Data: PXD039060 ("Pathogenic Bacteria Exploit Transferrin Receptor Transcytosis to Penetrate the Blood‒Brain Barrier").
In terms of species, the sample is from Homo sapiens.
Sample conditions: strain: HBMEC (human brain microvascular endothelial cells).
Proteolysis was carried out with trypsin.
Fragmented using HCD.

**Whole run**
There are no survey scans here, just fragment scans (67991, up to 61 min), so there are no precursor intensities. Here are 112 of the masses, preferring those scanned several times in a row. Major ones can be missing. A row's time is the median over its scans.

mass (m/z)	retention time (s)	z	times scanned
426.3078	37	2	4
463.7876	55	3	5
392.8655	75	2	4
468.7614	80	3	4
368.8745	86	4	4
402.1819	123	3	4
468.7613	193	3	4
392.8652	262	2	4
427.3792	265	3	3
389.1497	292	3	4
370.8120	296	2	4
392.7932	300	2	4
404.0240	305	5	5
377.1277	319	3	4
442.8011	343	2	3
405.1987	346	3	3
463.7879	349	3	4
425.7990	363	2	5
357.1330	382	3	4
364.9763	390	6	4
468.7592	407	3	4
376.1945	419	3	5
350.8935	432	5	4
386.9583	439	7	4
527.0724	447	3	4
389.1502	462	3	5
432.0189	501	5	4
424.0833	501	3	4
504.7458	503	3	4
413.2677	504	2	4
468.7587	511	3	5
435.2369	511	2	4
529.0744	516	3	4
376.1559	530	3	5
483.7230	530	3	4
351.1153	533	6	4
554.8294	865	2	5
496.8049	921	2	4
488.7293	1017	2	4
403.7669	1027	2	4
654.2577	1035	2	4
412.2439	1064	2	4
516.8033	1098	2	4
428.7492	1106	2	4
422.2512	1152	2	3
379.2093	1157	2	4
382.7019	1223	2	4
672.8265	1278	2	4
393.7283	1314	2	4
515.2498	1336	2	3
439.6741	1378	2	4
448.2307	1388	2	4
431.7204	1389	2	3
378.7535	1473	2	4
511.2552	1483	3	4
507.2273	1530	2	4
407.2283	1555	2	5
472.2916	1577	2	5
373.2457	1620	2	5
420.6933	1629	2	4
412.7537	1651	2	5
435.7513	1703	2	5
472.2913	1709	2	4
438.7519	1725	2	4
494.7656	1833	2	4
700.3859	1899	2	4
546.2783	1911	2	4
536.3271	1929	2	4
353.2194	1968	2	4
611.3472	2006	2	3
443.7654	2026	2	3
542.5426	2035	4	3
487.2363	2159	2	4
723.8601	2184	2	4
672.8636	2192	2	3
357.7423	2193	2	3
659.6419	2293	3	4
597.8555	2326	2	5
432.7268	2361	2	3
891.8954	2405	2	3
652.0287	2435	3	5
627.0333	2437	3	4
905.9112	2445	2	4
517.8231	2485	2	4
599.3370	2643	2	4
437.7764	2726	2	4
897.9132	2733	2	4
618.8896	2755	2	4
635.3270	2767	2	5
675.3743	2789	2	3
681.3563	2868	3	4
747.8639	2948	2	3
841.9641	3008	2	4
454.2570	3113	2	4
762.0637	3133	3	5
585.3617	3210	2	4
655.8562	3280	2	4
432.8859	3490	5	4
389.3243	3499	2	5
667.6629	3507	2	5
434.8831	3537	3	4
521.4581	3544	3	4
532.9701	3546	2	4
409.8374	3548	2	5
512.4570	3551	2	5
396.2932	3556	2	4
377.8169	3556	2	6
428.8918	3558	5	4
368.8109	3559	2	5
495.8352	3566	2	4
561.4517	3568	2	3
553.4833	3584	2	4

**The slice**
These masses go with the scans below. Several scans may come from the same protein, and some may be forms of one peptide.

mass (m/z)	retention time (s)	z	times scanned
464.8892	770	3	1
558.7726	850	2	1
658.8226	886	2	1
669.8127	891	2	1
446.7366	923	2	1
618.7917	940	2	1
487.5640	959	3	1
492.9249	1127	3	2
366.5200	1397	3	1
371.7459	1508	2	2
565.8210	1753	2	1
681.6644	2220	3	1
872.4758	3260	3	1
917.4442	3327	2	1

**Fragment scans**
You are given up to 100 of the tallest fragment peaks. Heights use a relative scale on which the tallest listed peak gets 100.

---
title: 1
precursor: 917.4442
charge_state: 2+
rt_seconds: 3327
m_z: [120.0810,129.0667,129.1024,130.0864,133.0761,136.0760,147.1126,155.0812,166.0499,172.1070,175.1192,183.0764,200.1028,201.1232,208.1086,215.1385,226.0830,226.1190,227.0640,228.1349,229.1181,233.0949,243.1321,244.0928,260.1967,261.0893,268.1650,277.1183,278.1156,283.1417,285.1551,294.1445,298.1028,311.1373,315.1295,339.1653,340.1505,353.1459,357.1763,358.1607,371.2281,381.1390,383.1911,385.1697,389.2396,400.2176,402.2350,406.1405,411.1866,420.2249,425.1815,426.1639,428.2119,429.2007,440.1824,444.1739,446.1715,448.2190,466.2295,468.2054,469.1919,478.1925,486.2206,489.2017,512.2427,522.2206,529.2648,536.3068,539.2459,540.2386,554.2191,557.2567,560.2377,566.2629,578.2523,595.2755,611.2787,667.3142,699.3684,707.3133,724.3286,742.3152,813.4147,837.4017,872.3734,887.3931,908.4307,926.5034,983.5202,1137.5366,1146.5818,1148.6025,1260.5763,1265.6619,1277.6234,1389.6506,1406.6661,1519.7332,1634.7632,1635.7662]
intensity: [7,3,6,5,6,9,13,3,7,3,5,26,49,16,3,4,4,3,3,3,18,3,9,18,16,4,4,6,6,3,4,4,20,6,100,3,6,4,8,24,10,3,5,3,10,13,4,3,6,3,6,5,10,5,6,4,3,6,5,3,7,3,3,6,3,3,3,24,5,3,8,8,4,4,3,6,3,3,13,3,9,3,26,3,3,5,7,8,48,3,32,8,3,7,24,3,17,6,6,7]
Marked peaks:
* 120.0810 = F immonium
* 129.1024 = y1-18
* 130.0864 = y1-17
* 136.0760 = Y immonium
* 147.1126 = y1
* 172.1070 = a2
* 183.0764 = b2-17
* 200.1028 = b2
* 201.1232 = internal DL-28
* 215.1385 = internal LE-28
* 228.1349 = internal IN
* 229.1181 = internal DL
* 233.0949 = internal EM-28
* 243.1321 = internal LE
* 244.0928 = internal QD
* 260.1967 = y2
* 261.0893 = internal EM
* 277.1183 = internal FE
* 278.1156 = internal NY
* 283.1417 = internal YF-28
* 285.1551 = internal GIN
* 298.1028 = b3-17
* 311.1373 = internal YF
* 315.1295 = b3
* 340.1505 = internal DLE-18
* 357.1763 = internal QDL
* 358.1607 = internal DLE
* 371.2281 = y3-18
* 389.2396 = y3
* 400.2176 = a4
* 411.1866 = b4-17
* 425.1815 = internal NYF
* 428.2119 = b4
* 440.1824 = internal YFE
* 448.2190 = internal YGIN
* 486.2206 = internal QDLE
* 489.2017 = internal DLEM
* 529.2648 = a5
* 536.3068 = y4
* 539.2459 = b5-18
* 557.2567 = b5
* 699.3684 = y5
* 813.4147 = y6
* 908.4307 = p-18^2+
* 926.5034 = y7
* 983.5202 = y8
* 1146.5818 = y9
* 1277.6234 = y10
* 1389.6506 = y11-17
* 1406.6661 = y11
* 1634.7632 = y13
* 1635.7662 = y13 isotope
First choice: AQDLEMYGINYFEIK, probability 99%
Source protein: Ezrin (EZR, P15311)

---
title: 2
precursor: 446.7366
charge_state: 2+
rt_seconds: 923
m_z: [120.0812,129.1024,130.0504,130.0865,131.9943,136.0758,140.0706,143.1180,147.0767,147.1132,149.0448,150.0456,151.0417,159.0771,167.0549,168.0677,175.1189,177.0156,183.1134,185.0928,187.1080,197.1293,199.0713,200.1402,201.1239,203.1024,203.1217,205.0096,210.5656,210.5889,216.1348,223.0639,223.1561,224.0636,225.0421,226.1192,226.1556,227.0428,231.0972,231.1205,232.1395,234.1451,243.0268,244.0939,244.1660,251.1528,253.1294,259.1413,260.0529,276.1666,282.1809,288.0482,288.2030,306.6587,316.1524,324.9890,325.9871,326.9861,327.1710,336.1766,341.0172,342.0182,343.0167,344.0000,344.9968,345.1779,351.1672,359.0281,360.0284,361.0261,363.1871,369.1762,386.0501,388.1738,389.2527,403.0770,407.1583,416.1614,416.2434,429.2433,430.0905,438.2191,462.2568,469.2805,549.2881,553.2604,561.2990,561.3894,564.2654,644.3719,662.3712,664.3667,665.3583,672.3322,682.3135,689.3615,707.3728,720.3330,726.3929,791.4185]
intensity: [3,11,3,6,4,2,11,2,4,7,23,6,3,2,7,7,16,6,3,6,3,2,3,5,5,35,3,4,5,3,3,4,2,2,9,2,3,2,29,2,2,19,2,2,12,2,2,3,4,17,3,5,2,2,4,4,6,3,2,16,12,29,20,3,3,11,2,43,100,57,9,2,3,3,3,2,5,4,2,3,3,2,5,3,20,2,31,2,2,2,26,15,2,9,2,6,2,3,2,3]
Marked peaks:
* 129.1024 = y1-18
* 130.0865 = y1-17
* 147.1132 = y1
* 203.1024 = a2
* 216.1348 = y2-18
* 231.0972 = b2
* 234.1451 = y2
* 316.1524 = internal SVE
* 345.1779 = y3-18
* 363.1871 = y3
* 438.2191 = p-17^2+
* 462.2568 = y4
* 549.2881 = y5
* 662.3712 = y6
* 791.4185 = y7
First choice: TEISVESK, probability 99%
Source protein: Twinfilin-2 (TWF2, Q6IBS0)

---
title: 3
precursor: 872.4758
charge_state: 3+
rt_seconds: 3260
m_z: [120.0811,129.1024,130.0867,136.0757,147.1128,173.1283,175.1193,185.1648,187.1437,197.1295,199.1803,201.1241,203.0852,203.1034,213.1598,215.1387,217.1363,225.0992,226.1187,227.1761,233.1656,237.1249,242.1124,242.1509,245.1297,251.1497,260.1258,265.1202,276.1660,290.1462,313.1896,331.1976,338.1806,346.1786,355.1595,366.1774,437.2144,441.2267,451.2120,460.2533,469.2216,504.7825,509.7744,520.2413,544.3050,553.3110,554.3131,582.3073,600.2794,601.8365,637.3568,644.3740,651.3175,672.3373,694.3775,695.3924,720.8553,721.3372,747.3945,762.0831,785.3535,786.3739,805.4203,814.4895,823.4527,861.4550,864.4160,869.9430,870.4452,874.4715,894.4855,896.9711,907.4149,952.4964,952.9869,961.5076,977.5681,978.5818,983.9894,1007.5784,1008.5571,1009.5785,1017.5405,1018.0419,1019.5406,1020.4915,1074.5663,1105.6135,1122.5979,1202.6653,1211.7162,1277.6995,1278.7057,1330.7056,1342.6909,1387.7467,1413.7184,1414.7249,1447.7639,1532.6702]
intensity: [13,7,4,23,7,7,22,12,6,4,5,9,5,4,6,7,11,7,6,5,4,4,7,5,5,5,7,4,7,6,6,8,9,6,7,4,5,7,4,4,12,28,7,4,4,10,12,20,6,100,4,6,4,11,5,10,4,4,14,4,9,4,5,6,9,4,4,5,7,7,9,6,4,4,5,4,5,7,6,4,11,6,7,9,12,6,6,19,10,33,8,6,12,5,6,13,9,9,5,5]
Marked peaks:
* 136.0757 = Y immonium
* 173.1283 = internal LS-28
* 175.1193 = y1
* 199.1803 = internal LL-28
* 201.1241 = internal LS
* 217.1363 = a2
* 225.0992 = internal SH
* 226.1187 = internal GAP
* 227.1761 = internal LL
* 242.1509 = internal LQ
* 245.1297 = b2
* 251.1497 = internal HL
* 290.1462 = y2
* 313.1896 = internal LQA
* 338.1806 = internal LSH
* 441.2267 = a4
* 451.2120 = b4-18
* 460.2533 = y4
* 469.2216 = b4
* 504.7825 = y10^2+
* 544.3050 = y11-18^2+
* 553.3110 = y11^2+
* 554.3131 = a5
* 582.3073 = b5
* 601.8365 = y12^2+
* 637.3568 = y13^2+
* 644.3740 = y6
* 695.3924 = b6
* 747.3945 = y15^2+
* 762.0831 = y22^3+
* 814.4895 = y8
* 823.4527 = b7
* 861.4550 = y17^2+
* 894.4855 = b8
* 896.9711 = y18^2+
* 952.4964 = y19-17^2+
* 1007.5784 = b9
* 1008.5571 = y10
* 1017.5405 = y20^2+
* 1018.0419 = y20^2+ isotope
* 1105.6135 = y11
* 1122.5979 = b10
* 1202.6653 = y12
* 1342.6909 = b12
* 1413.7184 = b13
* 1414.7249 = b13 isotope
First choice: MLSHLLQALDYGAPPHGGIALGLDR, probability 90%
Source protein: Aspartate--tRNA ligase, mitochondrial (DARS2, Q6PI48)

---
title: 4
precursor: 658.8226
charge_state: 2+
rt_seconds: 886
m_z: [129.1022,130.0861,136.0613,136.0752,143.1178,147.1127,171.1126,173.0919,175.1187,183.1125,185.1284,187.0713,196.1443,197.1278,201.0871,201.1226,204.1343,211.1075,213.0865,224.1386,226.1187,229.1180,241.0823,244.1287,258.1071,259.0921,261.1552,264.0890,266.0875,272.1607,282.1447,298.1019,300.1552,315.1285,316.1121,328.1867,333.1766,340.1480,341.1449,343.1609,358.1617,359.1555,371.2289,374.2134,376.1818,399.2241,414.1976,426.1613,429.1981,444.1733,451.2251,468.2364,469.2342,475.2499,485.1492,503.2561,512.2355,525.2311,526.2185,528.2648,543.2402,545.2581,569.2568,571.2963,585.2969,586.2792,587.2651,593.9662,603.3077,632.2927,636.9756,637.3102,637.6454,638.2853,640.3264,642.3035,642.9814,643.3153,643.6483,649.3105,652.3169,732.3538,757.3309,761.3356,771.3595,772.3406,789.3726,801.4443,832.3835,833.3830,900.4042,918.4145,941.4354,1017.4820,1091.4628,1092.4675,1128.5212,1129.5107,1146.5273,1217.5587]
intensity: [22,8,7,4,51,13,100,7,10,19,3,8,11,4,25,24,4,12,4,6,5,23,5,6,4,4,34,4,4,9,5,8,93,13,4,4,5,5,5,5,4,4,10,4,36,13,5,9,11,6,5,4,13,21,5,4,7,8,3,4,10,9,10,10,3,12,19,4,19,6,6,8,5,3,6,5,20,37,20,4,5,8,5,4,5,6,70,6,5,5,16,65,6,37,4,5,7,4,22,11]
Marked peaks:
* 129.1022 = y1-18
* 130.0861 = y1-17
* 143.1178 = a2
* 147.1127 = y1
* 171.1126 = b2
* 173.0919 = internal AE-28
* 187.0713 = internal EG
* 201.0871 = internal AE
* 201.1226 = internal EV-28
* 211.1075 = internal EV-18
* 229.1180 = internal EV
* 244.1287 = y2-17
* 258.1071 = internal EQ
* 261.1552 = y2
* 272.1607 = a3
* 282.1447 = b3-18
* 298.1019 = internal EGE-18
* 300.1552 = b3
* 315.1285 = internal GEQ
* 316.1121 = internal EGE
* 343.1609 = internal QVD
* 358.1617 = y6-17^2+
* 359.1555 = y3-17
* 371.2289 = a4
* 376.1818 = y3
* 399.2241 = b4
* 414.1976 = internal GEQV
* 429.1981 = internal AEVE
* 444.1733 = internal EGEQ
* 475.2499 = y4
* 528.2648 = b5
* 586.2792 = y5-17
* 603.3077 = y5
* 732.3538 = y6
* 771.3595 = y7-18
* 772.3406 = y7-17
* 789.3726 = y7
* 900.4042 = y8-18
* 918.4145 = y8
* 1017.4820 = y9
* 1128.5212 = y10-18
* 1146.5273 = y10
* 1217.5587 = y11
First choice: VAEVEGEQVDNK, probability 99%
Source protein: Mitochondrial proton/calcium exchanger protein (LETM1, O95202)

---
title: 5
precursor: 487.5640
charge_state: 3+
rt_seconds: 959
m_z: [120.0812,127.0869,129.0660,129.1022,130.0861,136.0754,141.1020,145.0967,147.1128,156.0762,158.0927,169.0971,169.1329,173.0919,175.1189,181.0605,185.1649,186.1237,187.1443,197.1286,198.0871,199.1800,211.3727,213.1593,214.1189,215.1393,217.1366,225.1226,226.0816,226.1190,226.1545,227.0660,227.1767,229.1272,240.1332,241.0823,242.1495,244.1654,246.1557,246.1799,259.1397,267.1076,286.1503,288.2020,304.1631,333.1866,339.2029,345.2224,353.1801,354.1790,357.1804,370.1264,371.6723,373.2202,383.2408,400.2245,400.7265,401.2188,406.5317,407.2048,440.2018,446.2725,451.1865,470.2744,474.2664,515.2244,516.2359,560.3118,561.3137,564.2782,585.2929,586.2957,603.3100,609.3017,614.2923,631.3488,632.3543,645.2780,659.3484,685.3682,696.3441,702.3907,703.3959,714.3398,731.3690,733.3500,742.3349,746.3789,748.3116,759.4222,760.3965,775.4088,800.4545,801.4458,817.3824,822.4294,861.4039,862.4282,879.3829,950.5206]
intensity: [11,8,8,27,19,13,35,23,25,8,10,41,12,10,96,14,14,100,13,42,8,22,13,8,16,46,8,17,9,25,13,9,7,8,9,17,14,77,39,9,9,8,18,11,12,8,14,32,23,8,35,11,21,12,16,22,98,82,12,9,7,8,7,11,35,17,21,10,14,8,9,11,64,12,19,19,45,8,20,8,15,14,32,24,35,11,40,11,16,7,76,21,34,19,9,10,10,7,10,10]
Marked peaks:
* 158.0927 = y1-17
* 175.1189 = y1
* 226.0816 = b2-18
* 227.0660 = b2-17
* 286.1503 = y2-18
* 304.1631 = y2
* 371.6723 = y6^2+
* 401.2188 = y3
* 440.2018 = y7^2+
* 451.1865 = b4-18
* 516.2359 = y4
* 564.2782 = b5-18
* 609.3017 = y10^2+
* 645.2780 = y5
* 742.3349 = y6
* 879.3829 = y7
First choice: QDPQLHPEDPER, probability 99%
Source protein: Large ribosomal subunit protein bL28m (MRPL28, Q13084)

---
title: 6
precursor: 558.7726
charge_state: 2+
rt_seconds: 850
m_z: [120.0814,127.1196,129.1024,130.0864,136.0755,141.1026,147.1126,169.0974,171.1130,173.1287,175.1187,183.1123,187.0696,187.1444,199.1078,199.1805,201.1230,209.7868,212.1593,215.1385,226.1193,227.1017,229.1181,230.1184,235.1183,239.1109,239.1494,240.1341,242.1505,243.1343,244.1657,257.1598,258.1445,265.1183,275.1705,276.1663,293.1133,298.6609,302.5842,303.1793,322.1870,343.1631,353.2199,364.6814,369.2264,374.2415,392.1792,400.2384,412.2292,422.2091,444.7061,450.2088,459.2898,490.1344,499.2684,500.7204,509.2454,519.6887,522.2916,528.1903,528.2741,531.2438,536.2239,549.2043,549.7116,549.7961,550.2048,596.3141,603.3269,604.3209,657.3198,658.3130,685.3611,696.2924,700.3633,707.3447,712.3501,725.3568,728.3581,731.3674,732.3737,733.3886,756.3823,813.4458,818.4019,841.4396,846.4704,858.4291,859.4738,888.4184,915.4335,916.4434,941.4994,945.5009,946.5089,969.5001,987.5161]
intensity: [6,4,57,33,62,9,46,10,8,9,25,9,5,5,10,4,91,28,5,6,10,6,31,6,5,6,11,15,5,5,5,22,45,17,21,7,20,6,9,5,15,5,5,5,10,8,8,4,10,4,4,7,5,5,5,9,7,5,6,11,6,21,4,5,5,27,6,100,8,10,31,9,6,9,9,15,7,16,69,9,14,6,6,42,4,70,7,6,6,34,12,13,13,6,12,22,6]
Marked peaks:
* 129.1024 = y1-18
* 130.0864 = y1-17
* 136.0755 = Y immonium
* 147.1126 = y1
* 201.1230 = a2
* 229.1181 = b2
* 257.1598 = y3-18
* 258.1445 = y3-17
* 275.1705 = y3
* 298.6609 = y6^2+
* 392.1792 = b3
* 412.2292 = y4
* 450.2088 = internal PSHGA
* 596.3141 = y6
* 707.3447 = y7-18
* 725.3568 = y7
* 888.4184 = y8
First choice: DLYEPSHGAK, probability 99%
Source protein: Bifunctional 3'-phosphoadenosine 5'-phosphosulfate synthase 1 (PAPSS1, O43252)

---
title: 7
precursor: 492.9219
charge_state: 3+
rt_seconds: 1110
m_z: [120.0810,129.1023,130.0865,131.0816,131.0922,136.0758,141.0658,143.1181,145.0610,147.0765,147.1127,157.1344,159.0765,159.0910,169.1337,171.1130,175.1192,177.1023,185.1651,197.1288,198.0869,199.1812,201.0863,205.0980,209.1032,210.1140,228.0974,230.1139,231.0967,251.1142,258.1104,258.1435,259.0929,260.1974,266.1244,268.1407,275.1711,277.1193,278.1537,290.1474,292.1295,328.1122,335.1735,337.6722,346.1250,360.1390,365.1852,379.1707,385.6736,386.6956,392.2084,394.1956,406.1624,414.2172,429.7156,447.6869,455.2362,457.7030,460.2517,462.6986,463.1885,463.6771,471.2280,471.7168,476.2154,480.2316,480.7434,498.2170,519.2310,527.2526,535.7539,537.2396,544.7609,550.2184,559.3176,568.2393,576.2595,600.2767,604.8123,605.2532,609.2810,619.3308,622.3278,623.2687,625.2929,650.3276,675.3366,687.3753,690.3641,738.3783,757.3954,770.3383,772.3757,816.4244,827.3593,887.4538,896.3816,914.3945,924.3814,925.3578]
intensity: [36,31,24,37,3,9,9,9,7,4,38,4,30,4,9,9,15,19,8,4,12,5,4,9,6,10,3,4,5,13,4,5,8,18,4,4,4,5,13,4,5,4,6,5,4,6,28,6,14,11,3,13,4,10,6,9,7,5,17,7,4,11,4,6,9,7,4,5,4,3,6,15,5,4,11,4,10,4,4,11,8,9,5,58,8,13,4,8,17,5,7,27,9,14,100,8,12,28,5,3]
Marked peaks:
* 129.1023 = y1-18
* 130.0865 = y1-17
* 147.1127 = y1
* 251.1142 = b2
* 260.1974 = y2
* 360.1390 = internal TEE
* 379.1707 = b3
* 394.1956 = b7^2+
* 414.2172 = y7^2+
* 429.7156 = b8^2+
* 455.2362 = y12^3+
* 463.1885 = b4-17
* 471.2280 = b9-18^2+
* 519.2310 = b5-18
* 535.7539 = b10-18^2+
* 537.2396 = b5
* 544.7609 = b10^2+
* 600.2767 = b11-18^2+
* 604.8123 = y11-18^2+
* 609.2810 = b11^2+
* 619.3308 = y5
* 622.3278 = a6
* 650.3276 = b6
* 690.3641 = y6
First choice: [Acetyl]-AHQTGIHATEELK, probability 99%
Source protein: Twinfilin-2 (TWF2, Q6IBS0)
Probably mixed in: ASGFEESMK, charge 2, m/z 493.22; its peaks: b2 159.0765, y2 278.1537, y3 365.1852, y5 623.2687, y6 770.3383, y7 827.3593, y8 914.3945

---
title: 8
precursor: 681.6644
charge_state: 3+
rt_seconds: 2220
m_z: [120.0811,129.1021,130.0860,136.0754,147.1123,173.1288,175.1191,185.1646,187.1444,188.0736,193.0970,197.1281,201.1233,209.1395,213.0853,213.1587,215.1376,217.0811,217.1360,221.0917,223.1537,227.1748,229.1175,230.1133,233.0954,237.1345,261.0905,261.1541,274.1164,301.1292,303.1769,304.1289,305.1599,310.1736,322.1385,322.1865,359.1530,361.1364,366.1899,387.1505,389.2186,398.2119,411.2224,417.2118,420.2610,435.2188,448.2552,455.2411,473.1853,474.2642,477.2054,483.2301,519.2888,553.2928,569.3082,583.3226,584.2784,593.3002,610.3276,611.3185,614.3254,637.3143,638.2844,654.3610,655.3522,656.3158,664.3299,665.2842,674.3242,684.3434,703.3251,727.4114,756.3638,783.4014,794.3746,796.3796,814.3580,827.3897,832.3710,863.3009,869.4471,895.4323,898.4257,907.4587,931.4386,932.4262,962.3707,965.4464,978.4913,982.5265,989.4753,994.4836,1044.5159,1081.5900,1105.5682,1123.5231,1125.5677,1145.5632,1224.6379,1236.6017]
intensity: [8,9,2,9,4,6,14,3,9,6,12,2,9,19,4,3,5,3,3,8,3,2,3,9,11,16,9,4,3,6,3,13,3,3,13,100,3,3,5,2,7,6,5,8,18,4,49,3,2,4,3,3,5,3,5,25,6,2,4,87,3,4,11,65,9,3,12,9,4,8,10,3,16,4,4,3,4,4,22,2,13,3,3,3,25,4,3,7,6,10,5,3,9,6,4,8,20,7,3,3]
Marked peaks:
* 129.1021 = y1-18
* 130.0860 = y1-17
* 147.1123 = y1
* 233.0954 = a2
* 261.0905 = b2
* 261.1541 = y2
* 398.2119 = y3
* 435.2188 = y8^2+
* 584.2784 = y5
* 637.3143 = y6-18
* 638.2844 = y6-17
* 756.3638 = y7
* 863.3009 = b7
* 869.4471 = y8
* 962.3707 = b8
* 982.5265 = y9
* 1081.5900 = y10
First choice: METQEEDVVLLTAGEHNK, probability 90%
Source protein: Aspartate--tRNA ligase, mitochondrial (DARS2, Q6PI48)

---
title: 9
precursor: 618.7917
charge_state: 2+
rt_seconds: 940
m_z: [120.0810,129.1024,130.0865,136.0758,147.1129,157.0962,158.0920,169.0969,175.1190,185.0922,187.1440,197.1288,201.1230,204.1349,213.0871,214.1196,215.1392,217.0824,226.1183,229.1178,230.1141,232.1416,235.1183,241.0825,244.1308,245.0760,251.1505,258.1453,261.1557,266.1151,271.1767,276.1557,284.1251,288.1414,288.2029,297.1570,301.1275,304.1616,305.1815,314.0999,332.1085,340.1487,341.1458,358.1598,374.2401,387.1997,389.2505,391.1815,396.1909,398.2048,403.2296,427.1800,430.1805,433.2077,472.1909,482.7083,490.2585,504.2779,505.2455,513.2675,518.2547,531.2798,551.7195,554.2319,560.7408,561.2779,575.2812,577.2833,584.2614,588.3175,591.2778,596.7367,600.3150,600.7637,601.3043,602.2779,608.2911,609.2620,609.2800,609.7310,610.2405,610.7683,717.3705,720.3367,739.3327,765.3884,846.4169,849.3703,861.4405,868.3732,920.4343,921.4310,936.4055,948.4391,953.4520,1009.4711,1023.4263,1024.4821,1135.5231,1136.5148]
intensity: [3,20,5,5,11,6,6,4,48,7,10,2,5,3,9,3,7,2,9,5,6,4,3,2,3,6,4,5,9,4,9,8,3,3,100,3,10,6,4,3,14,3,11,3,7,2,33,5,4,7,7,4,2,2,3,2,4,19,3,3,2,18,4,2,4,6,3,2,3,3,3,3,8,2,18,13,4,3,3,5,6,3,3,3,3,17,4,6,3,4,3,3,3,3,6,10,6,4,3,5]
Marked peaks:
* 129.1024 = y1-18
* 130.0865 = y1-17
* 147.1129 = y1
* 185.0922 = a2
* 204.1349 = y2
* 213.0871 = b2
* 266.1151 = b3-18
* 284.1251 = b3
* 305.1815 = y3
* 341.1458 = b4
* 472.1909 = b5
* 513.2675 = y5-18
* 531.2798 = y5
* 561.2779 = y11^2+
* 765.3884 = y7
* 953.4520 = y9
* 1024.4821 = y10
First choice: DPAGMPHPETGK, probability 99%
Source protein: Bifunctional 3'-phosphoadenosine 5'-phosphosulfate synthase 1 (PAPSS1, O43252)

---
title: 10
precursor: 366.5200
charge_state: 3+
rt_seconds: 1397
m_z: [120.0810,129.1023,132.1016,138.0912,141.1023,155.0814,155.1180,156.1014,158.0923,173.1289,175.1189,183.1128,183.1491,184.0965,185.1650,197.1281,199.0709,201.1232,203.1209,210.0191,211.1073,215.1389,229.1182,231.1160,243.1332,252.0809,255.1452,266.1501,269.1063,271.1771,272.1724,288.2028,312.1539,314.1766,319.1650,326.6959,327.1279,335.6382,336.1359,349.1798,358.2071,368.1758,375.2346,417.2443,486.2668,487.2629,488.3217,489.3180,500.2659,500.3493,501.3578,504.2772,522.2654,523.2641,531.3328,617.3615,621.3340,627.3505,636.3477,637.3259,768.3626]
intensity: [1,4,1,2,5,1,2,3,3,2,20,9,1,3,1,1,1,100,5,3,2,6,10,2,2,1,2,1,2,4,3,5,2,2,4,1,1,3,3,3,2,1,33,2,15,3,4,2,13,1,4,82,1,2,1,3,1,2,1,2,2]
Marked peaks:
* 158.0923 = y1-17
* 175.1189 = y1
* 203.1209 = a2
* 231.1160 = b2
* 255.1452 = y2-17
* 272.1724 = y2
* 319.1650 = y5^2+
* 500.2659 = y4
* 637.3259 = y5
* 768.3626 = y6
First choice: MVVMHPMPR, probability 90%
Source protein: Multifunctional protein CAD (CAD, P27708)

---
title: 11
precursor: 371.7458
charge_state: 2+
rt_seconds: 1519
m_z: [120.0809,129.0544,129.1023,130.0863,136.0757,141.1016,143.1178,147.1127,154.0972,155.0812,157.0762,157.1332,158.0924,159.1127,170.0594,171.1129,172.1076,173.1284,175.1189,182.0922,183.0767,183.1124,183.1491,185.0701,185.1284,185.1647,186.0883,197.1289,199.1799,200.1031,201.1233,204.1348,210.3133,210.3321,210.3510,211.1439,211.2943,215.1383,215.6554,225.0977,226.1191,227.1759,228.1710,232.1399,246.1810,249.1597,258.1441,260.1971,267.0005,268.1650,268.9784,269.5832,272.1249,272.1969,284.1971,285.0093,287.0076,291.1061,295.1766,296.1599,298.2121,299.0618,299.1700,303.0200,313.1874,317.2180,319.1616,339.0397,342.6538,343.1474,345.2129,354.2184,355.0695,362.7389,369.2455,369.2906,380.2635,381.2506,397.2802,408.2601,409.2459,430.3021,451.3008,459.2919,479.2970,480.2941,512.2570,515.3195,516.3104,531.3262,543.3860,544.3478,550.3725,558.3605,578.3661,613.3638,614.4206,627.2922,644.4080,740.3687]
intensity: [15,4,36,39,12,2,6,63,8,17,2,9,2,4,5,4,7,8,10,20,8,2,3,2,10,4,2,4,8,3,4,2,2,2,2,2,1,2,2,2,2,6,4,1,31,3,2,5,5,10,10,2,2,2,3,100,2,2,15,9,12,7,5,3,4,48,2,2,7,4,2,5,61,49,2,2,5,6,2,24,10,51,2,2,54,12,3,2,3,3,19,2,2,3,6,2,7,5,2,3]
Marked peaks:
* 129.1023 = y1-18
* 130.0863 = y1-17
* 143.1178 = internal AV-28
* 147.1127 = y1
* 157.1332 = internal AI-28
* 171.1129 = internal AV
* 172.1076 = a2
* 182.0922 = b2-18
* 183.0767 = b2-17
* 185.1284 = internal AI
* 199.1799 = internal IL-28
* 200.1031 = b2
* 215.6554 = y4^2+
* 227.1759 = internal IL
* 228.1710 = y2-18
* 246.1810 = y2
* 272.1969 = y5^2+
* 284.1971 = internal LAV
* 295.1766 = b3-18
* 296.1599 = b3-17
* 298.2121 = internal AIL
* 313.1874 = b3
* 317.2180 = y3
* 362.7389 = p-18^2+
* 397.2802 = internal ILAV
* 408.2601 = b4-18
* 409.2459 = b4-17
* 430.3021 = y4
* 479.2970 = b5-18
* 543.3860 = y5
* 578.3661 = b6-18
* 614.4206 = y6
First choice: QAILAVK, probability 95%
Source protein: Pleckstrin homology-like domain family A member 1 (PHLDA1, Q8WV24) (or a close relative)

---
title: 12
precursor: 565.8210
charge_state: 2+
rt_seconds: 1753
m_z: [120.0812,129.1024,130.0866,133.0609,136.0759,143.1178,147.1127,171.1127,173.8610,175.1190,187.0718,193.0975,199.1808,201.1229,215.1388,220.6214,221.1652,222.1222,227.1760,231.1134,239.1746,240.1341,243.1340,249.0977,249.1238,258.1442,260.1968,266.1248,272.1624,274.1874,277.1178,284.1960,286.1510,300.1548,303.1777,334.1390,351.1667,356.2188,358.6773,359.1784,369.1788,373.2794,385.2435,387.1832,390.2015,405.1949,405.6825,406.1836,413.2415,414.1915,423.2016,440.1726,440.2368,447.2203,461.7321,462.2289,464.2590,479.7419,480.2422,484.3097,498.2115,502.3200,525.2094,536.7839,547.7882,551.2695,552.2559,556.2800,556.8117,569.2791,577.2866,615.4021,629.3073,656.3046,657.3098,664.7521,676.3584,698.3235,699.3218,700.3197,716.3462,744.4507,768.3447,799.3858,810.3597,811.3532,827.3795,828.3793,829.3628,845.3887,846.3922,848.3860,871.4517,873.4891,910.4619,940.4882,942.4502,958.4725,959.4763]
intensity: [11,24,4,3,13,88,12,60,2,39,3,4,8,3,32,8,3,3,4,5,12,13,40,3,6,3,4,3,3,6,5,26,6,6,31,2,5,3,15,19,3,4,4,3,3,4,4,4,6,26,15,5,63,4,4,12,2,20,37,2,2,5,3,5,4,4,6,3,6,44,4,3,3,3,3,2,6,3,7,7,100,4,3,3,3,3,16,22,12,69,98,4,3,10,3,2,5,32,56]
Marked peaks:
* 129.1024 = y1-18
* 130.0866 = y1-17
* 147.1127 = y1
* 240.1341 = b2-18
* 258.1442 = b2
* 260.1968 = y2
* 369.1788 = b3-18
* 373.2794 = y3
* 387.1832 = b3
* 484.3097 = y4-18
* 498.2115 = b4-18
* 502.3200 = y4
* 556.8117 = p-18^2+
* 615.4021 = y5
* 629.3073 = b5
* 744.4507 = y6
* 871.4517 = b7
* 873.4891 = y7
First choice: EKEELELLK, probability 90%
Source protein: Mitochondrial proton/calcium exchanger protein (LETM1, O95202)

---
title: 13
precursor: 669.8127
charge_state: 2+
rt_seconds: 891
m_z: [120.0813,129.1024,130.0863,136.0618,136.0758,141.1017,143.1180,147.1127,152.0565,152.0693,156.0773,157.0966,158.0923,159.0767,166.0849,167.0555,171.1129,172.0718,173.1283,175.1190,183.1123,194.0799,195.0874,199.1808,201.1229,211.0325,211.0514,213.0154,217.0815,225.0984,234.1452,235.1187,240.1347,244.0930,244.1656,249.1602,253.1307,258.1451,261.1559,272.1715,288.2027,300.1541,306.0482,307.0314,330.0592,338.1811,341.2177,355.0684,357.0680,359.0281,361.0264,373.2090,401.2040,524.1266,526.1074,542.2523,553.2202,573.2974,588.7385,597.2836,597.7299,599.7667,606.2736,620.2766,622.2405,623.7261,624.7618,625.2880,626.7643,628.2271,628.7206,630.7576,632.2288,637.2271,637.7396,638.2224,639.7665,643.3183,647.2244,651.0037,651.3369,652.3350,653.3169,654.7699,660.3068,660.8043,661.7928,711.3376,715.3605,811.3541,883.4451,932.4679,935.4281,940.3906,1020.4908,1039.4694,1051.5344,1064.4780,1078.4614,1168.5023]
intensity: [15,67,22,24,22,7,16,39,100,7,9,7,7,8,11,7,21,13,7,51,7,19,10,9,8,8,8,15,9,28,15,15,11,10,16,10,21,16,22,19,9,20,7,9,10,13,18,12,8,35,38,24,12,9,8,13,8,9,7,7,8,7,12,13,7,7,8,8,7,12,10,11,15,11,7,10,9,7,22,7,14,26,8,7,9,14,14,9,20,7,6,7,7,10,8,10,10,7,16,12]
Compared with scan 4, the neutral mass is about 21.98 Da heavier. The peaks in common include scan 4's b2, b3, y1 and y2. Shifted by that mass: scan 4's y5 to 625.2880, y7 to 811.3541, y8 to 940.3906, y9 to 1039.4694, y10 to 1168.5023.
Marked peaks:
* 129.1024 = y1-18
* 130.0863 = y1-17
* 143.1180 = a2
* 147.1127 = y1
* 171.1129 = b2
* 261.1559 = y2
* 300.1541 = b3
* 620.2766 = y11^2+
* 625.2880 = y5
* 660.8043 = p-18^2+
* 811.3541 = y7
* 940.3906 = y8
* 1039.4694 = y9
* 1078.4614 = b10
* 1168.5023 = y10
First choice: VAEVEGEQVDNK with a sodium ion in place of a proton (+21.982 Da) (unlocalised), probability 90%
Source protein: Mitochondrial proton/calcium exchanger protein (LETM1, O95202)

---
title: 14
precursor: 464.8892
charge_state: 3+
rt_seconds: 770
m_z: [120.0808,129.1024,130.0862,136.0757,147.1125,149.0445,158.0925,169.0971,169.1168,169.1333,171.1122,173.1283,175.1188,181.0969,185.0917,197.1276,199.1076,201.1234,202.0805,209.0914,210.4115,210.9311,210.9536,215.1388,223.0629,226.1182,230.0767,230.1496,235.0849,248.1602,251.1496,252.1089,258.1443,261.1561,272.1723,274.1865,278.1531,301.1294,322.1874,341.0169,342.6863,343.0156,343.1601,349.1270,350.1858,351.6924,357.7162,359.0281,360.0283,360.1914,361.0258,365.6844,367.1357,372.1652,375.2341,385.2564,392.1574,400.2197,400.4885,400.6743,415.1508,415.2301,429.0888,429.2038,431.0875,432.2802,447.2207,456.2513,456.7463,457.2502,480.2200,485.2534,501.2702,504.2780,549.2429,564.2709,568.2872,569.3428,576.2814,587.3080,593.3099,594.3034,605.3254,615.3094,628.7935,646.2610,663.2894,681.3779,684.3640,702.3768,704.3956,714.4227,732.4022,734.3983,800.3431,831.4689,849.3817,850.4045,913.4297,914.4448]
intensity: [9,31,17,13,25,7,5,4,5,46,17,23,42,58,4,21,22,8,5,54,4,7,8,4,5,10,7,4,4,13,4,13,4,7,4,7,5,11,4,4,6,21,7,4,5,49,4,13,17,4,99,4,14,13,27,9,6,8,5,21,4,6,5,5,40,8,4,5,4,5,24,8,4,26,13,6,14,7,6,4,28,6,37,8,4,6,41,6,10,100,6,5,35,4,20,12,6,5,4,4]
Marked peaks:
* 158.0925 = y1-17
* 175.1188 = y1
* 235.0849 = b2-17
* 252.1089 = b2
* 349.1270 = b3-18
* 365.6844 = b6^2+
* 367.1357 = b3
* 400.6743 = y6^2+
* 480.2200 = b4
* 549.2429 = y4
* 576.2814 = b5-17
* 646.2610 = y5-17
* 663.2894 = y5
* 800.3431 = y6
* 913.4297 = y7
First choice: HNDIIHNENMR, probability 99%
Source protein: Ezrin (EZR, P15311)

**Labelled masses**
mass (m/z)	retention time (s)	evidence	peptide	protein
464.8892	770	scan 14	HNDIIHNENMR	EZR
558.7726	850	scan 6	DLYEPSHGAK	PAPSS1
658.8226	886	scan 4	VAEVEGEQVDNK	LETM1
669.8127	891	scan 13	VAEVEGEQVDNK + a sodium ion in place of a proton (+21.982 Da) (site open)	LETM1
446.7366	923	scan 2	TEISVESK	TWF2
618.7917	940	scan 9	DPAGMPHPETGK	PAPSS1
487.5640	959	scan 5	QDPQLHPEDPER	MRPL28
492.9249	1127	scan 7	[Acetyl]-AHQTGIHATEELK	TWF2
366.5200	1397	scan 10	MVVMHPMPR	CAD
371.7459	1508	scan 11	QAILAVK	PHLDA1 (or a close relative)
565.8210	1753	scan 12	EKEELELLK	LETM1
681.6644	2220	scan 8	METQEEDVVLLTAGEHNK	DARS2
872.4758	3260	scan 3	MLSHLLQALDYGAPPHGGIALGLDR	DARS2
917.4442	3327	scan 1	AQDLEMYGINYFEIK	EZR

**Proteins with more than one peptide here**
- Scans 1 and 14: 2 peptides of Ezrin (EZR, P15311). These scans cover residues 195-209 and 549-559 of its 586 residues.
- Scans 2 and 7: 2 peptides of Twinfilin-2 (TWF2, Q6IBS0). These scans cover residues 2-14 and 164-171 of its 349 residues.
- Scans 3 and 8: 2 peptides of Aspartate--tRNA ligase, mitochondrial (DARS2, Q6PI48). These scans cover residues 430-447 and 563-587 of its 645 residues.
- Scans 4, 12 and 13: 2 peptides of Mitochondrial proton/calcium exchanger protein (LETM1, O95202). These scans cover residues 452-463 and 565-573 of its 739 residues.
- Scans 6 and 9: 2 peptides of Bifunctional 3'-phosphoadenosine 5'-phosphosulfate synthase 1 (PAPSS1, O43252). These scans cover residues 523-544 of its 624 residues.